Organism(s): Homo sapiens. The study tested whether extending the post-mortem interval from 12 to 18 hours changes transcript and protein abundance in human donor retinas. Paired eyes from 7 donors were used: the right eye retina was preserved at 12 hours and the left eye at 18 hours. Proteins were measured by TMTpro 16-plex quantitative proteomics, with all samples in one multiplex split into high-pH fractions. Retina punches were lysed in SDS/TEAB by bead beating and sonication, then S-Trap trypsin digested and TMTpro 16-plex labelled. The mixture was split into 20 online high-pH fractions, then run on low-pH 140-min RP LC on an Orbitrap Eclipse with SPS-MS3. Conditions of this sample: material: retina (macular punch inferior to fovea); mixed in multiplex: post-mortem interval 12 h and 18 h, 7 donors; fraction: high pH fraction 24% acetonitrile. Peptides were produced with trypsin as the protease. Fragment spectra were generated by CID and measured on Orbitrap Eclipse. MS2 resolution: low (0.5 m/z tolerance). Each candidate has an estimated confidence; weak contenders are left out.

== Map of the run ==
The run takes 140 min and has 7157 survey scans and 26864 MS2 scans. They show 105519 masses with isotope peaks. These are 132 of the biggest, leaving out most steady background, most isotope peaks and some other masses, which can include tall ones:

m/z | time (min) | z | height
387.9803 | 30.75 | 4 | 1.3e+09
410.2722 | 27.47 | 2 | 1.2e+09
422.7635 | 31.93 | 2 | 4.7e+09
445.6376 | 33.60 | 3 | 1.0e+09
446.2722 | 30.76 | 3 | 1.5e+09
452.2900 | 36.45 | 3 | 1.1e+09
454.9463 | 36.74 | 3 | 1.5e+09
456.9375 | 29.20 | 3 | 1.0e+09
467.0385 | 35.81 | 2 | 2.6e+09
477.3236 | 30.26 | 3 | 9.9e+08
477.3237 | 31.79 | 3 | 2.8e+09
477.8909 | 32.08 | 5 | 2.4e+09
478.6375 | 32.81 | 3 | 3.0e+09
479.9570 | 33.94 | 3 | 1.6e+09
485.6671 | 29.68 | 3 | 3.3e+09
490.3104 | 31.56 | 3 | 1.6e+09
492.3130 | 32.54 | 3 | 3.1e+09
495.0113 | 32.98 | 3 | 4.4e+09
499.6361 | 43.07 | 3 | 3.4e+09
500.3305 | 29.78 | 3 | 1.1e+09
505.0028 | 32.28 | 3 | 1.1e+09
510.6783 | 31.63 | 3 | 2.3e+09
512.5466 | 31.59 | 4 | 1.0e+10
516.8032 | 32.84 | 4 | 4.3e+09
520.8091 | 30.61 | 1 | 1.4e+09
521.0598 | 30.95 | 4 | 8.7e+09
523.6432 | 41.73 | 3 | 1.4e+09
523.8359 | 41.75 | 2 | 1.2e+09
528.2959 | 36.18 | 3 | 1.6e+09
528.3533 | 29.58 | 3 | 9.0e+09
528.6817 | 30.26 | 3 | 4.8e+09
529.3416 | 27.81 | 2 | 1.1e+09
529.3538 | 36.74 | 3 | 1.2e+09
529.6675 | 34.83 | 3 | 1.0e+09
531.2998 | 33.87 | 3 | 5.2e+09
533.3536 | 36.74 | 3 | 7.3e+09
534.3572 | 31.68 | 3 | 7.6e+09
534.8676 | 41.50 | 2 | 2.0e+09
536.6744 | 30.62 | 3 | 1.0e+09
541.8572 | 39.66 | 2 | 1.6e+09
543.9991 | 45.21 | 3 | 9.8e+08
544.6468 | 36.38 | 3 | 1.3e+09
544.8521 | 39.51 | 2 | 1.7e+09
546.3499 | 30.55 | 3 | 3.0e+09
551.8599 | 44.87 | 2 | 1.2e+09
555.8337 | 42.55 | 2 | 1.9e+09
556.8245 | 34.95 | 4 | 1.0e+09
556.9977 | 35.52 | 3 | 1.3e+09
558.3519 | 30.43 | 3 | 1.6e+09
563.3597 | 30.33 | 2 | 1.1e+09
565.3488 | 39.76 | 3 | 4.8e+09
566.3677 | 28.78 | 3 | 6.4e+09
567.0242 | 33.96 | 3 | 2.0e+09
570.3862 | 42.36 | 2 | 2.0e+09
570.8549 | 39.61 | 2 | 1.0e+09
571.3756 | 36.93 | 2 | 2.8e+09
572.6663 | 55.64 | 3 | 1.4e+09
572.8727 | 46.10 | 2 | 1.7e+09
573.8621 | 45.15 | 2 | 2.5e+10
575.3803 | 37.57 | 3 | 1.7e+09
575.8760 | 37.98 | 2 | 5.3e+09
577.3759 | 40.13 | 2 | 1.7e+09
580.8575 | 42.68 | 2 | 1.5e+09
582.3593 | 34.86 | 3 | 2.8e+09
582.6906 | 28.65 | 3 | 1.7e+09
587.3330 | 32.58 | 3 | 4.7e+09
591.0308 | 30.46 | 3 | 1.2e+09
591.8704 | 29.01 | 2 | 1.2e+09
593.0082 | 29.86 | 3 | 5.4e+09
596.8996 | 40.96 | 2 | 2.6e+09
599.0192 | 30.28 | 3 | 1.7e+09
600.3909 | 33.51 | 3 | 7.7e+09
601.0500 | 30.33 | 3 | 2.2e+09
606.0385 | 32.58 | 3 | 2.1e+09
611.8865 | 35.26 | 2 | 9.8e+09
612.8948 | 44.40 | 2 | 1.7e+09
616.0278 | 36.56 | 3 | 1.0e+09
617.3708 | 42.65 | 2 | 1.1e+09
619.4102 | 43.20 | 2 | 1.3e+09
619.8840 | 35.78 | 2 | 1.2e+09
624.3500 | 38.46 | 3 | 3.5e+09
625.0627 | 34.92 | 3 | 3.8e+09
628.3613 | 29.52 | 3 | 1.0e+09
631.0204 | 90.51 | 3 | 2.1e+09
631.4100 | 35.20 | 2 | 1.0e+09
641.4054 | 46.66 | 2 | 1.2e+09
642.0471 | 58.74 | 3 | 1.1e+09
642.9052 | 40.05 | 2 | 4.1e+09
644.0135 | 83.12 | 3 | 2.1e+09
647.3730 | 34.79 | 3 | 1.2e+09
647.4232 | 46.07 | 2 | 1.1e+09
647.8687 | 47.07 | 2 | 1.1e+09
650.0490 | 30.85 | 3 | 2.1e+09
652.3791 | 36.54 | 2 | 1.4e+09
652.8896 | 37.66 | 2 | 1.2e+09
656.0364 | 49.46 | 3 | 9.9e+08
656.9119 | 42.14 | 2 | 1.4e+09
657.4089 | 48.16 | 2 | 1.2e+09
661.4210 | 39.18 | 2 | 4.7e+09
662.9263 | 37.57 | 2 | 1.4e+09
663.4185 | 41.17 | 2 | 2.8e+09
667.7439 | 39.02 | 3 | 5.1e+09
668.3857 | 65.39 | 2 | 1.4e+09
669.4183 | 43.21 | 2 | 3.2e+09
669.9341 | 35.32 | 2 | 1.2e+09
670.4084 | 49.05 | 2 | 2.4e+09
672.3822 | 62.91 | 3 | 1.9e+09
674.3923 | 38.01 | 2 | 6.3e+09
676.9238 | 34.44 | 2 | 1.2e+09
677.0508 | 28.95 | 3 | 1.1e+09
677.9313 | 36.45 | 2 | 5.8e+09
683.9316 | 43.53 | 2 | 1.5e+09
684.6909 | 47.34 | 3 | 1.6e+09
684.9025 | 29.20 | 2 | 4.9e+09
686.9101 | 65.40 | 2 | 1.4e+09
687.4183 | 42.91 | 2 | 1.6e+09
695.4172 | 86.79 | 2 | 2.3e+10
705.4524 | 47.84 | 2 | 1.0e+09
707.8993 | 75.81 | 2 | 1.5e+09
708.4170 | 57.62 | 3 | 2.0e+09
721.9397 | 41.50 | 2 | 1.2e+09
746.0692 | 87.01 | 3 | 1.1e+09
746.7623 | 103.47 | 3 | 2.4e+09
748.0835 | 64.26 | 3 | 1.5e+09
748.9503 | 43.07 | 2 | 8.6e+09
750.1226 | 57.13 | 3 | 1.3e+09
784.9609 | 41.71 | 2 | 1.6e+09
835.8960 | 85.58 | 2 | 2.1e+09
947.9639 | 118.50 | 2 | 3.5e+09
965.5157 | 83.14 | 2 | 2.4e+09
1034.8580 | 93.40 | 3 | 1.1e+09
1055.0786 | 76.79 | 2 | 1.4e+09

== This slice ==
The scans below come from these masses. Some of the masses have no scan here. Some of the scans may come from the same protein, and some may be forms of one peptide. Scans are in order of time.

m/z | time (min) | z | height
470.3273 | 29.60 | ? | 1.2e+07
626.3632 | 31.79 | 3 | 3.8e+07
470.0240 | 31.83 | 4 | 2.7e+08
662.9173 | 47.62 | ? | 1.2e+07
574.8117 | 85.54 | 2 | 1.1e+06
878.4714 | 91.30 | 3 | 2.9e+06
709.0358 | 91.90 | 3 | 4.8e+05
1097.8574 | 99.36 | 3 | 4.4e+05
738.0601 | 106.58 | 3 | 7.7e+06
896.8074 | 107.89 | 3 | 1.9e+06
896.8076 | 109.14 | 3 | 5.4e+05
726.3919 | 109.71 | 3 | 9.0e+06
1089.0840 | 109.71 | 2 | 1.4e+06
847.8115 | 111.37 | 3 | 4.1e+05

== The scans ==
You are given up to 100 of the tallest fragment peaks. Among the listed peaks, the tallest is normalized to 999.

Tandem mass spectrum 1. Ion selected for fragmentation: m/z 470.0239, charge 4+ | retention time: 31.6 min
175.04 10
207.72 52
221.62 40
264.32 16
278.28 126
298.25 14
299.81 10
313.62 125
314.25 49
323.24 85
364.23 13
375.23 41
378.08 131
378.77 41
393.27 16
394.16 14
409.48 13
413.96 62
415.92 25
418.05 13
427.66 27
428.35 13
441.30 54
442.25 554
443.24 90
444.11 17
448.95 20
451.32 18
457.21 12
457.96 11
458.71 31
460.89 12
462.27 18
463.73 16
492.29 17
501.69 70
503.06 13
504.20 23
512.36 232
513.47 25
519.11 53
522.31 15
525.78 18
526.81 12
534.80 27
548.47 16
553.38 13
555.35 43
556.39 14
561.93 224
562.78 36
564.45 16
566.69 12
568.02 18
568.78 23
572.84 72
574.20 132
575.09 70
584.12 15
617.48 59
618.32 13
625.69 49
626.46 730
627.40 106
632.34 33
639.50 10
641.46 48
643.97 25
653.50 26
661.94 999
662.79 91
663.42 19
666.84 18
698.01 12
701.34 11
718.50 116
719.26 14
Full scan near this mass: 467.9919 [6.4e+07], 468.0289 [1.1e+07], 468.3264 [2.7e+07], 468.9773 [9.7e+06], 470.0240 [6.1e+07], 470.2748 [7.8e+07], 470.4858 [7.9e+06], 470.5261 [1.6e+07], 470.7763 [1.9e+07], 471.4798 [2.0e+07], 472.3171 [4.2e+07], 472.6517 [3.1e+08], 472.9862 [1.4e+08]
Labelled peaks: y9++ = 661.94 | b3+ or y8++ = 626.46 | b1+ = 442.25 | b2++ = 278.28 | b3++ = 313.62 | y10++ or y3-H2O+ = 718.50 | b1+ iso1 = 443.24 | b5++ = 413.96 | b2+ = 555.35 | b2+ iso1 = 556.39
Ranked matches: {"(+304.21)-HIAAEEVSK(+304.21)ER": 0.90}
From: Germinal-center associated nuclear protein (MCM3AP, O60318)

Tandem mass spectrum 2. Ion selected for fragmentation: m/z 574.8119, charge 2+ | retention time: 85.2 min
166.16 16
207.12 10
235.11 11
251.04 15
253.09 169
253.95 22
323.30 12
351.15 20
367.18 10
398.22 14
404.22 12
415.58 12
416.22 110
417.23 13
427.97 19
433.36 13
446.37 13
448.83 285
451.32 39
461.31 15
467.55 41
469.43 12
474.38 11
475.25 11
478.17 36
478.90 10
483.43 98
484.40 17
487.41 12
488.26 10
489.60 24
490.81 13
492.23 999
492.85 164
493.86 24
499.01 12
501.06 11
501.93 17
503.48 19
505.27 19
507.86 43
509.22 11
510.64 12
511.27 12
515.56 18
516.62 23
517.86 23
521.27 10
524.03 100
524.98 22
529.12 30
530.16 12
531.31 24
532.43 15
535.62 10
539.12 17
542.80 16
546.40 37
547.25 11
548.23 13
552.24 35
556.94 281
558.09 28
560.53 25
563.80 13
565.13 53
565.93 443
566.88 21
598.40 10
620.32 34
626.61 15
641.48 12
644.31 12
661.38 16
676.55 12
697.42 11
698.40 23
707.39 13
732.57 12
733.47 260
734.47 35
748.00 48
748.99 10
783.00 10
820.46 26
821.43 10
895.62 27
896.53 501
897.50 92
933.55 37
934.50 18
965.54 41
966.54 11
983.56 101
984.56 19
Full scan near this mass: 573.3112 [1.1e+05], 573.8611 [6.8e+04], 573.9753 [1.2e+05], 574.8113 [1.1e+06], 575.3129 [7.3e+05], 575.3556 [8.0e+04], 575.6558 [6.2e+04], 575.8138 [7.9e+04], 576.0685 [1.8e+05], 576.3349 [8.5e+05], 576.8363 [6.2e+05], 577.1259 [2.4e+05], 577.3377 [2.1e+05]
Labelled peaks: b5+ = 896.53 | prec-H2O++ = 565.93 | b4+ = 733.47 | y2+ = 253.09 | y3+ = 416.22 | b6+ = 983.56 | b5+ iso1 = 897.50 | b6-H2O+ = 965.54 | b4+ iso1 = 734.47 | b3+ = 620.32 | b6+ iso1 = 984.56 | y3+ iso1 = 417.23 | b6-H2O+ iso1 = 966.54
Ranked matches: {"(+304.21)-SLDIYSF": 0.98}
From: Translation initiation factor eIF2B subunit gamma (EIF2B3, Q9NR50)

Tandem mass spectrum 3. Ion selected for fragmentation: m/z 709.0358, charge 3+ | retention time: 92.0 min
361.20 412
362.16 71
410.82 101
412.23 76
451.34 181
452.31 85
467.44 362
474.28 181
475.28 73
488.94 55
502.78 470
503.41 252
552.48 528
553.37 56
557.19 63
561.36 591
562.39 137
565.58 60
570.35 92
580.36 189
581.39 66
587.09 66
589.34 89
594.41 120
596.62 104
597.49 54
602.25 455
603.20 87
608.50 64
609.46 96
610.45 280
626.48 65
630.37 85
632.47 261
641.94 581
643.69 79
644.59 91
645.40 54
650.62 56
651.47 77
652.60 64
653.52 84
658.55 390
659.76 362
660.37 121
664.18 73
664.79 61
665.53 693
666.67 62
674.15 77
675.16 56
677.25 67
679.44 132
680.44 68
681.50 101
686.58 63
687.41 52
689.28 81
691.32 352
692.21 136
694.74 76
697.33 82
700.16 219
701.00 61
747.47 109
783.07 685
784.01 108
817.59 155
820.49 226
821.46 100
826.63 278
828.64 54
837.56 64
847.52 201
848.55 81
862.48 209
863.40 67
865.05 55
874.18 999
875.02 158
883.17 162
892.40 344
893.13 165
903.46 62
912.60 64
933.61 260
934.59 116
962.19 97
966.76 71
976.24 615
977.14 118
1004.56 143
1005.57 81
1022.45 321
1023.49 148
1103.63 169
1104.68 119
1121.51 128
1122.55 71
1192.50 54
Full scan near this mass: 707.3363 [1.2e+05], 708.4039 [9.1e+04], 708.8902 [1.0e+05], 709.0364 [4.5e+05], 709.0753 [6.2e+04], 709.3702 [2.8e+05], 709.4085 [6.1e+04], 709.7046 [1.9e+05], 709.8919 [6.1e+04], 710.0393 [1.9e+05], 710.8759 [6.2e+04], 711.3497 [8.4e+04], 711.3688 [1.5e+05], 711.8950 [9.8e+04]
Labelled peaks: b14-H2O++ = 874.18 | b12++ = 783.07 | b15++ = 976.24 | y4+ = 561.36 | b8++ = 552.48 | y2+ = 361.20 | y8+ = 1022.45 | b13++ = 826.63 | y5+ or b9++ = 632.47 | b6+ = 933.61 | b5+ = 820.49 | y7+ = 862.48 | y3+ = 474.28 | b8+ = 1103.63 | b14++ = 883.17 | b13-H2O++ = 817.59 | y8+ iso1 = 1023.49 | b7+ = 1004.56 | y4+ iso1 = 562.39 | a4+ = 679.44 | y9+ = 1121.51 | b3+ = 594.41 | b8+ iso1 = 1104.68 | b6+ iso1 = 934.59 | y6+ or b11++ = 747.47 | b5+ iso1 = 821.46 | y11++ = 653.52 | b7+ iso1 = 1005.57 | y3+ iso1 = 475.28 | y9+ iso1 = 1122.55 | y2+ iso1 = 362.16 | y7+ iso1 = 863.40 | y10+ = 1192.50
Ranked matches: {"(+304.21)-DSSILIAVC(+57.02)DDASIWR": 0.99}
From: Polycomb protein EED (EED, O75530)

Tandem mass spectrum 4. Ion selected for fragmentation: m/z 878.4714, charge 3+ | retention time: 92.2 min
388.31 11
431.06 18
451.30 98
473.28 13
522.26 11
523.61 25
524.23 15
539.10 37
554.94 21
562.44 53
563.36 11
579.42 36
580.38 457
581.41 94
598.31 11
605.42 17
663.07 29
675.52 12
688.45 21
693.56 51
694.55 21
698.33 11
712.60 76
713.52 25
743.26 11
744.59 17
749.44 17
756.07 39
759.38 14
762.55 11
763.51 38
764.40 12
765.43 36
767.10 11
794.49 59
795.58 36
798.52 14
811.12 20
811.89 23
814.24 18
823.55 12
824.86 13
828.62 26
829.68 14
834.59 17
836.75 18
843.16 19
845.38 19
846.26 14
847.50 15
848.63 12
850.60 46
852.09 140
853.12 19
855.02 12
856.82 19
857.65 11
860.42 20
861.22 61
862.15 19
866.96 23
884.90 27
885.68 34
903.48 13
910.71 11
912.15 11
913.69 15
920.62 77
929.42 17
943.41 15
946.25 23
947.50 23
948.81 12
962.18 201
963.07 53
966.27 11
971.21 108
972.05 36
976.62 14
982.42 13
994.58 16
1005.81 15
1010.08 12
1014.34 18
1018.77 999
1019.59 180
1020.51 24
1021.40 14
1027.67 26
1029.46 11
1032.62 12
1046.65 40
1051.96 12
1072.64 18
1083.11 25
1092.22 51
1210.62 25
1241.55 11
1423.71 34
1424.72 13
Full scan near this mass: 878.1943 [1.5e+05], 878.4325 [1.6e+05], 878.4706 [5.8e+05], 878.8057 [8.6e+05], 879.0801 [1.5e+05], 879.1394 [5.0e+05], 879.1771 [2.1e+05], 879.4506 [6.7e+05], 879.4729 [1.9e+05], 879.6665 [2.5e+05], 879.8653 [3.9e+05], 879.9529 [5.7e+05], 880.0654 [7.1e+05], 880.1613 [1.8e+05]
Labelled peaks: b16-H2O++ = 1018.77 | y2+ = 580.38 | b15-H2O++ = 962.18 | b15++ = 971.21 | y1+ = 451.30 | y2+ iso1 = 581.41 | b14++ = 920.62 | b17++ = 1092.22 | y3+ = 693.56 | b7+ = 1046.65 | b11++ = 756.07 | b10+ = 1423.71 | b9++ = 663.07 | b16++ = 1027.67 | b17-H2O++ = 1083.11 | y8+ = 1210.62 | b6+ = 947.50 | b4+ = 688.45 | y3+ iso1 = 694.55
Ranked matches: {"(+304.21)-ANVVC(+57.02)VVYDVSEEATIEK(+304.21)": 0.99}
From: Mitochondrial Rho GTPase 2 (RHOT2, Q8IXI1)

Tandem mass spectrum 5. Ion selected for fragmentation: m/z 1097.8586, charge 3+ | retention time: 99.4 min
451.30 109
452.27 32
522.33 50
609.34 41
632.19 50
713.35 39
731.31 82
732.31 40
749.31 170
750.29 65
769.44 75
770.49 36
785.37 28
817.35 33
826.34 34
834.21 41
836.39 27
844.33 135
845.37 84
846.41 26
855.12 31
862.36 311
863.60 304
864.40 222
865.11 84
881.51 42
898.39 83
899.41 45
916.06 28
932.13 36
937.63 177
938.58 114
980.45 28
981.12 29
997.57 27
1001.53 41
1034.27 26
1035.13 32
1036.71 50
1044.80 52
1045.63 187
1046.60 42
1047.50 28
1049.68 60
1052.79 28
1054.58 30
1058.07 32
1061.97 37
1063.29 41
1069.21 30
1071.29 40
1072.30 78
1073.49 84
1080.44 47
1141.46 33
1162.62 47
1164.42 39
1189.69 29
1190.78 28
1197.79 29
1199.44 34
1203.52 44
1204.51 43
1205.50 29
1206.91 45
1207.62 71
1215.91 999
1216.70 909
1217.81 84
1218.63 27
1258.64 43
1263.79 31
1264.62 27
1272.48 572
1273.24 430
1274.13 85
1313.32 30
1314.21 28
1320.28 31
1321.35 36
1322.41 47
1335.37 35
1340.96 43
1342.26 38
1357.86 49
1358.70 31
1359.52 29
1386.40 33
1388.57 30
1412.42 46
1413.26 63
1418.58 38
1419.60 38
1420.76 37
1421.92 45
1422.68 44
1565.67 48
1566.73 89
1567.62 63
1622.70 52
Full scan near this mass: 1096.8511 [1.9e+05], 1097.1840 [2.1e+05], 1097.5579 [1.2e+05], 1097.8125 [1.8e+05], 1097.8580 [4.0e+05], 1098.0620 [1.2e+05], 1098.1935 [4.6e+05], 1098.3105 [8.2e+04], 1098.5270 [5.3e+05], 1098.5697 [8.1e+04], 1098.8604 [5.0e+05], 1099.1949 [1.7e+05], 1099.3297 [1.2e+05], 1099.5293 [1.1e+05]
Labelled peaks: y18++ = 1215.91 | y19++ = 1272.48 | b9+ = 862.36 | y13++ = 937.63 | b8+ = 749.31 | b9-H2O+ = 844.33 | y1+ = 451.30 | b9-H2O+ iso1 = 845.37 | y5+ = 898.39 | b8-H2O+ = 731.31 | y4+ = 769.44 | b8+ iso1 = 750.29 | y2+ = 522.33 | b7-H2O+ = 632.19 | b15+ = 1565.67 | y5+ iso1 = 899.41 | b12+ = 1203.52 | y8+ = 1258.64 | y14++ = 1001.53 | y3+ = 609.34 | b8-H2O+ iso1 = 732.31 | b14+ = 1418.58 | b14+ iso1 = 1419.60 | y4+ iso1 = 770.49 | y1+ iso1 = 452.27 | y6-NH3+ = 980.45 | y6+ = 997.57
Ranked matches: {"SGSSMEAVLPIMSQFPEIETC(+57.02)VEC(+57.02)SAK(+304.21)": 0.99}
From: Mitochondrial Rho GTPase 2 (RHOT2, Q8IXI1)

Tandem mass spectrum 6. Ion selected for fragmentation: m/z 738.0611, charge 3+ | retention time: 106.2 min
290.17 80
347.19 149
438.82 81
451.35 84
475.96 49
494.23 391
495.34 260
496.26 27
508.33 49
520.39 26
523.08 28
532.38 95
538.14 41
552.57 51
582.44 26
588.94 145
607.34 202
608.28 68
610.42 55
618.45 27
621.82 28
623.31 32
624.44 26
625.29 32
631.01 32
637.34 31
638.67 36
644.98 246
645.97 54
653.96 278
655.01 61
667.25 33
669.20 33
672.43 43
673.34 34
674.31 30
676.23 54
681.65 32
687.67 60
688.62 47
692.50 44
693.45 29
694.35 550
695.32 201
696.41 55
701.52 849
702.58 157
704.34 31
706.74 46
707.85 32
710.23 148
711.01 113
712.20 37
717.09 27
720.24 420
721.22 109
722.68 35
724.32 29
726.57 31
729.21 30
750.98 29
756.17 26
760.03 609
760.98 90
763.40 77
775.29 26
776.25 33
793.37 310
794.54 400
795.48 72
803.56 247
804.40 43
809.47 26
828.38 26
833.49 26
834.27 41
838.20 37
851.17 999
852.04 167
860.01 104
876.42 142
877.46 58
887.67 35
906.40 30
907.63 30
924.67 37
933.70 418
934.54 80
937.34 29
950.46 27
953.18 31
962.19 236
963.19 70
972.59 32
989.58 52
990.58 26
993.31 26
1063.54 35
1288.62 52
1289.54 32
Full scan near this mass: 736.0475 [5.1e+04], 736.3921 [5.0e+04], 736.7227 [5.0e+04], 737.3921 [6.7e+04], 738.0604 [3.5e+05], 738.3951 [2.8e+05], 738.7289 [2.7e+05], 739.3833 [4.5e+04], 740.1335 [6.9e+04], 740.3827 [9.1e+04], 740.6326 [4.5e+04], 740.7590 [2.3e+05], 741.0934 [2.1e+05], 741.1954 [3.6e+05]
Labelled peaks: b13-H2O++ = 851.17 | b10-H2O++ = 701.52 | b11++ = 760.03 | y6+ = 694.35 | b14++ = 933.70 | b12-H2O++ = 794.54 | y4+ = 494.23 | y7+ = 793.37 | b9++ = 653.96 | b12++ = 803.56 | b9-H2O++ = 644.98 | b15++ = 962.19 | y5+ = 607.34 | y6+ iso1 = 695.32 | y3+ = 347.19 | b10++ = 710.23 | b5+ = 876.42 | b13++ = 860.01 | b5++ = 438.82 | y2+ = 290.17 | b4+ = 763.40 | y5+ iso1 = 608.28 | b5+ iso1 = 877.46 | b9-H2O+ = 1288.62 | b6+ = 989.58 | b9-H2O+ iso1 = 1289.54 | y8+ = 906.40 | b6+ iso1 = 990.58
Ranked matches: {"(+304.21)-ETDLLLDDSLVSIFGN(+0.98)R": 0.75, "(+304.21)-ETDLLLDDSLVSIFGNR(+0.98)": 0.20}
From: Peroxiredoxin-5, mitochondrial (PRDX5, P30044)

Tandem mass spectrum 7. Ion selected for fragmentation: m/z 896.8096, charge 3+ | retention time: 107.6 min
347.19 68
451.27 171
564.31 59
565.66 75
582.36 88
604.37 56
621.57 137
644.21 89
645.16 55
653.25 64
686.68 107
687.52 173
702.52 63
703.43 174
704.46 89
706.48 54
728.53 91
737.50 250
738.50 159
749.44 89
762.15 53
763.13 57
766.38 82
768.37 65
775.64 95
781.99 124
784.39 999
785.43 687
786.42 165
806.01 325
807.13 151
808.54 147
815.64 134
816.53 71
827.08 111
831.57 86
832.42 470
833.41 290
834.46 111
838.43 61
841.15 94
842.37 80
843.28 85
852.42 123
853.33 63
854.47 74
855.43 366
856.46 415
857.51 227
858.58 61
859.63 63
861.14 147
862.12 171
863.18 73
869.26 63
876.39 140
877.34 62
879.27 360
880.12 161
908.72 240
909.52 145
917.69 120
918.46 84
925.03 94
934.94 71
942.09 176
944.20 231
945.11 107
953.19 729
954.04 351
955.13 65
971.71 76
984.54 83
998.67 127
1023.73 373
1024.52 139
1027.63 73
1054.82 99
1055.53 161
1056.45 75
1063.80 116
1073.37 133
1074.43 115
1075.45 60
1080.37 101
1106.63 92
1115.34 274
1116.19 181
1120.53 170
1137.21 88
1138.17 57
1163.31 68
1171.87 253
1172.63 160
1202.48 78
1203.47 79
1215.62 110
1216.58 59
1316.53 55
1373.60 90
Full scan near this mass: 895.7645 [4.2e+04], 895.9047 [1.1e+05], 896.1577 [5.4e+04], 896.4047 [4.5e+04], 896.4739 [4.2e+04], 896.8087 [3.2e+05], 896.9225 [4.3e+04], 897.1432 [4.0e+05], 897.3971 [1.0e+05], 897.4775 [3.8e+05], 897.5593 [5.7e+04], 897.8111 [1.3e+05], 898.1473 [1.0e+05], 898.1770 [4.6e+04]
Labelled peaks: y7+ = 784.39 | b16++ = 953.19 | b5+ = 832.42 | y8+ = 855.43 | b5+ iso1 = 833.41 | b19++ = 1115.34 | b20++ = 1171.87 | b12++ = 737.50 | b4+ = 703.43 | y10+ = 1055.53 | b13-H2O++ = 808.54 | b14++ = 861.14 | b15++ = 917.69 | y11+ = 1215.62 | b12-H2O++ = 728.53 | b4+ iso1 = 704.46 | y7-H2O+ = 766.38 | b9+ = 1202.48 | y10+ iso1 = 1056.45 | y3+ = 347.19 | y8-NH3+ = 838.43 | y11+ iso1 = 1216.58 | b3+ = 604.37 | y12+ = 1316.53
Ranked matches: {"(+304.21)-ALN(+0.98)VEPDGTGLTC(+57.02)SLAPNIISQL": 0.95}
From: Peroxiredoxin-5, mitochondrial (PRDX5, P30044)

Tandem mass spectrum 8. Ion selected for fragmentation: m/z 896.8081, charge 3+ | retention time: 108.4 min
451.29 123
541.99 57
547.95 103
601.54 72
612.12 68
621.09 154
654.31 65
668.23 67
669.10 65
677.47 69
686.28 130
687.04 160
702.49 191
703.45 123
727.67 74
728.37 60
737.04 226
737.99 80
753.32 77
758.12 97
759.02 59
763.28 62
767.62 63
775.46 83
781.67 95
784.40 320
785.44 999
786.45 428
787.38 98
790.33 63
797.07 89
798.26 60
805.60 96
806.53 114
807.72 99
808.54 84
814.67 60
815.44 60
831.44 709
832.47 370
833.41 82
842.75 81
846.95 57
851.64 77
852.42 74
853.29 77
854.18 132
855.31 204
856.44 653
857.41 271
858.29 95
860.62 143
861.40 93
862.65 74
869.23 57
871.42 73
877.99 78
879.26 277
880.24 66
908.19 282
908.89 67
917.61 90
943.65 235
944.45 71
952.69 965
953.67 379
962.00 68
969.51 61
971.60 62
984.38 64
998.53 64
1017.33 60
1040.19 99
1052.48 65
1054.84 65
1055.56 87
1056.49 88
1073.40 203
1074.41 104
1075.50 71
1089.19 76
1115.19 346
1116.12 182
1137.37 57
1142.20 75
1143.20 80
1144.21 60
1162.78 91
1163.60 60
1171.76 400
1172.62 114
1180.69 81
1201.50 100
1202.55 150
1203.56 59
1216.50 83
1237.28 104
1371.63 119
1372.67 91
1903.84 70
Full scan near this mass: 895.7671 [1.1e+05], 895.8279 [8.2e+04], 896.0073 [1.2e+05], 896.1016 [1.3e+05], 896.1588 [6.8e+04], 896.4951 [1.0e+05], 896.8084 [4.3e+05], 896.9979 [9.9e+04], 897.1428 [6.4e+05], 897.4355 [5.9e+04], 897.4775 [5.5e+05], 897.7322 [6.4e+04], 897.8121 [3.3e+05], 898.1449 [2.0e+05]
Same precursor as scan 7. A modification may sit on another residue here, which would move the fragments between the two sites. Shared peaks include that scan's b12++, b16++, b19++ and b20++.
Labelled peaks: y7+ = 785.44 | b16++ = 952.69 | b5+ = 831.44 | y8+ = 856.44 | y7+ iso1 = 786.45 | b20++ = 1171.76 | b5+ iso1 = 832.47 | b19++ = 1115.19 | b15-H2O++ = 908.19 | y8+ iso1 = 857.41 | b16-H2O++ = 943.65 | b12++ = 737.04 | b4+ = 702.49 | b14++ = 860.62 | b11++ = 686.28 | b11+ = 1371.63 | b9+ = 1201.50 | b20-H2O++ = 1162.78 | b11+ iso1 = 1372.67 | y10+ = 1056.49 | y11+ = 1216.50 | b14-H2O++ = 851.64 | b16+ = 1903.84 | b11-H2O++ = 677.47 | y9+ = 969.51
Ranked matches: {"(+304.21)-ALNVEPDGTGLTC(+57.02)SLAPN(+0.98)IISQL": 0.80, "(+304.21)-ALN(+0.98)VEPDGTGLTC(+57.02)SLAPNIISQL": 0.05, "another sequence or form": 0.15}
From: Peroxiredoxin-5, mitochondrial (PRDX5, P30044)

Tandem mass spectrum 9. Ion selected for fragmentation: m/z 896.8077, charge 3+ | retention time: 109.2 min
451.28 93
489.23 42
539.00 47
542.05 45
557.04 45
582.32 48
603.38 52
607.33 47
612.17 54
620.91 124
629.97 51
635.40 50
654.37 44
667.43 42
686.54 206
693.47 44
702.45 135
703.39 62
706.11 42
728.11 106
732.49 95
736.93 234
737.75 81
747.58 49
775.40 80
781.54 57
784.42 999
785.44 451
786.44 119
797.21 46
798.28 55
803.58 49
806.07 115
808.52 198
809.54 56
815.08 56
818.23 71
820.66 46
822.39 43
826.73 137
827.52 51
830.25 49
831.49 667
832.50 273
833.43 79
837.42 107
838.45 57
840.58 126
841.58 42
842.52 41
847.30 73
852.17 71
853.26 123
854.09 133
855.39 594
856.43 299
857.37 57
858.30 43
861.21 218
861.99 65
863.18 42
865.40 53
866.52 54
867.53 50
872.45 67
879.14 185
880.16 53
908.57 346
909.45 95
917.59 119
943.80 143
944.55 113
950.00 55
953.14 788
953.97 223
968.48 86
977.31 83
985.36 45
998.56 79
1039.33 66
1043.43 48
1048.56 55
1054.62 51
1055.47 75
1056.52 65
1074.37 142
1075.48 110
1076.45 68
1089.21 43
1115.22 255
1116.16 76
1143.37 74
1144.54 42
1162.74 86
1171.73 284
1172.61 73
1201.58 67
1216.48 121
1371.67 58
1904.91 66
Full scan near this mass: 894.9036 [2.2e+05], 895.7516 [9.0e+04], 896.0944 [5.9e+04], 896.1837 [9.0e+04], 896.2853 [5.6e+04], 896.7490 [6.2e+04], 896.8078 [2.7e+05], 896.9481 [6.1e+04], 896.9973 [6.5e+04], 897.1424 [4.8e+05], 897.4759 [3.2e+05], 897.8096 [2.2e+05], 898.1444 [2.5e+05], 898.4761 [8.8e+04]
Labelled peaks: nothing assigned
Ranked matches: no peptide assigned

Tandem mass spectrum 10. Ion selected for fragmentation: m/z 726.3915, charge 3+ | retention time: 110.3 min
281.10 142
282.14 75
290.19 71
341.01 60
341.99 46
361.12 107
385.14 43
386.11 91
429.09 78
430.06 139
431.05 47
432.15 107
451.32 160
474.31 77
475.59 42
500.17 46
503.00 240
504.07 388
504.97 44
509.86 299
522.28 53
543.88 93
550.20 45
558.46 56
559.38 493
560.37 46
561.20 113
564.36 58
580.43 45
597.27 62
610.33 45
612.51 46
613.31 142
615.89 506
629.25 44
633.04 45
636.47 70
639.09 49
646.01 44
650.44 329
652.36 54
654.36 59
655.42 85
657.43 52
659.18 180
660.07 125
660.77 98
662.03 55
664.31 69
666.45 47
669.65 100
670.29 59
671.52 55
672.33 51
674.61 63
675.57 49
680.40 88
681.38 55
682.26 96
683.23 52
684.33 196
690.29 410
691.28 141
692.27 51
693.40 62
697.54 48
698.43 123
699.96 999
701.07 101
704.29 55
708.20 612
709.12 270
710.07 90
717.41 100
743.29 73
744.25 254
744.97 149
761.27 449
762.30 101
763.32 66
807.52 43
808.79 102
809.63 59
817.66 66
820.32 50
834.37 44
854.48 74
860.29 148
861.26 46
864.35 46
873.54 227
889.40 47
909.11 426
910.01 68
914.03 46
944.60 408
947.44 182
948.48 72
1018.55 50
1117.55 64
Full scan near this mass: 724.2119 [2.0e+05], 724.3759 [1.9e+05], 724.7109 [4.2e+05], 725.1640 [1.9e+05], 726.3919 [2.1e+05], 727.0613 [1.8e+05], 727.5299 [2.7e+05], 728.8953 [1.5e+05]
Labelled peaks: b11-H2O++ = 699.96 | y14++ = 708.20 | y12++ or b9++ = 615.89 | b8++ = 559.38 | y7+ = 761.27 | b15++ = 909.11 | y6+ = 690.29 | b16++ = 944.60 | b10-H2O++ = 650.44 | b7++ = 509.86 | y7-NH3+ or b12++ = 744.25 | b14++ = 873.54 | b6+ or y9+ = 947.44 | b10++ = 659.18 | y8+ = 860.29 | y5++ = 281.10 | y6+ iso1 = 691.28 | y5+ = 561.20 | y4+ = 432.15 | y3+ = 361.12 | b13++ = 808.79 | y7+ iso1 = 762.30 | y7-H2O+ = 743.29 | b8+ = 1117.55 | b7+ = 1018.55 | y8+ iso1 = 861.26 | b5+ = 834.37
Ranked matches: {"(+304.21)-TIEDAIAVLSVAEEAADR": 0.99}
From: Coiled-coil domain-containing protein 124 (CCDC124, Q96CT7)

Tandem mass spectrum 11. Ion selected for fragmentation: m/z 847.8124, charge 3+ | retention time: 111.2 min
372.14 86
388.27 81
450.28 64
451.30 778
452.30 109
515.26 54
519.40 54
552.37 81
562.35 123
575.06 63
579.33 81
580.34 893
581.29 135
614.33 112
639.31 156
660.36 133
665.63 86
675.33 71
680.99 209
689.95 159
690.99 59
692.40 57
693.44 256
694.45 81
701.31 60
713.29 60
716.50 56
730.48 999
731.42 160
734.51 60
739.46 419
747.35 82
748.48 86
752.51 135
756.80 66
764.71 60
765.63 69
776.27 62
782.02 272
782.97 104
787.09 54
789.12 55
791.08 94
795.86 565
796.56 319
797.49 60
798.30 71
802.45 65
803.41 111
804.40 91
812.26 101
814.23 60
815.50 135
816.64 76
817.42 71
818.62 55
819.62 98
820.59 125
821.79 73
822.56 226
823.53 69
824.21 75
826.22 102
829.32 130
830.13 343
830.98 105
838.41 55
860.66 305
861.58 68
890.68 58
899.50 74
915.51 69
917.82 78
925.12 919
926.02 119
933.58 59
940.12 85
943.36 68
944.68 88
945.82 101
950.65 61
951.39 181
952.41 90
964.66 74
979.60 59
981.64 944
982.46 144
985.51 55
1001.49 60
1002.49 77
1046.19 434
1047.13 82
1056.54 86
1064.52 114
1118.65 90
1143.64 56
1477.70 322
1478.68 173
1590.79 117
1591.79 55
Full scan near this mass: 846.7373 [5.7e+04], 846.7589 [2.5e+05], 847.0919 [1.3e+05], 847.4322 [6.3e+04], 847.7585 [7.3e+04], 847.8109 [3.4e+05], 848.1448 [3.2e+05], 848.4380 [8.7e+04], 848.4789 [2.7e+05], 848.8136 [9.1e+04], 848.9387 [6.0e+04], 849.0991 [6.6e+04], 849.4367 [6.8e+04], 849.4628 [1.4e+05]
Labelled peaks: b10-H2O++ = 730.48 | b14++ = 981.64 | b13++ = 925.12 | y2+ = 580.34 | y1+ = 451.30 | b11++ = 795.86 | b15++ = 1046.19 | b10++ or b4-H2O+ = 739.46 | b10+ = 1477.70 | b12++ = 860.66 | y3+ = 693.44 | y4+ = 822.56 | b9-H2O++ = 680.99 | y5+ = 951.39 | b10+ iso1 = 1478.68 | b9++ = 689.95 | b8++ = 639.31 | y2+ iso1 = 581.29 | b3+ = 660.36 | y2-H2O+ = 562.35 | b11+ = 1590.79 | y6+ = 1064.52 | y1+ iso1 = 452.30 | y5+ iso1 = 952.41 | y3+ iso1 = 694.45 | y3-H2O+ = 675.33 | y4+ iso1 = 823.53 | y5-H2O+ = 933.58 | b6+ = 985.51 | b11+ iso1 = 1591.79 | b11-H2O++ = 787.09
Ranked matches: {"(+304.21)-LLEPLDYETVIEELEK(+304.21)": 0.99}
From: Dedicator of cytokinesis protein 10 (DOCK10, Q96BY6)

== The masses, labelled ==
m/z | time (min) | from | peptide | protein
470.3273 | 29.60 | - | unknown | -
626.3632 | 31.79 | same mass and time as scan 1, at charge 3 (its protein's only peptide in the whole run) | (+304.21)-HIAAEEVSK(+304.21)ER | MCM3AP (rests on one peptide)
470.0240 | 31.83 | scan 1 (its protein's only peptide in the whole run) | (+304.21)-HIAAEEVSK(+304.21)ER | MCM3AP (rests on one peptide)
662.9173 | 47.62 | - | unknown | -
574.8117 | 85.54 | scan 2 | (+304.21)-SLDIYSF | EIF2B3
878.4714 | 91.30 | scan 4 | (+304.21)-ANVVC(+57.02)VVYDVSEEATIEK(+304.21) | RHOT2
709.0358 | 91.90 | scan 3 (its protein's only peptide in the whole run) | (+304.21)-DSSILIAVC(+57.02)DDASIWR | EED (rests on one peptide)
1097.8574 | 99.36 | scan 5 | SGSSMEAVLPIMSQFPEIETC(+57.02)VEC(+57.02)SAK(+304.21) | RHOT2
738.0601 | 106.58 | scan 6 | (+304.21)-ETDLLLDDSLVSIFGN(+0.98)R (site uncertain) | PRDX5
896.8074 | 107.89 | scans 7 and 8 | (+304.21)-ALN(+0.98)VEPDGTGLTC(+57.02)SLAPNIISQL | PRDX5
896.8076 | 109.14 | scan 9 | unknown | -
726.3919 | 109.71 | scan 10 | (+304.21)-TIEDAIAVLSVAEEAADR | CCDC124
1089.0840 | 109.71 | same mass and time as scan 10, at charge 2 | (+304.21)-TIEDAIAVLSVAEEAADR | CCDC124
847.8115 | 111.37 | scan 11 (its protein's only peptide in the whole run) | (+304.21)-LLEPLDYETVIEELEK(+304.21) | DOCK10 (rests on one peptide)

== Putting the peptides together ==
- Scans 4 and 5: 2 peptides of Mitochondrial Rho GTPase 2 (RHOT2, Q8IXI1). These scans cover residues 75-92 and 124-150 of its 618 residues.
- Scans 6, 7 and 8: 2 peptides of Peroxiredoxin-5, mitochondrial (PRDX5, P30044). These scans cover residues 160-176 and 192-214 of its 214 residues.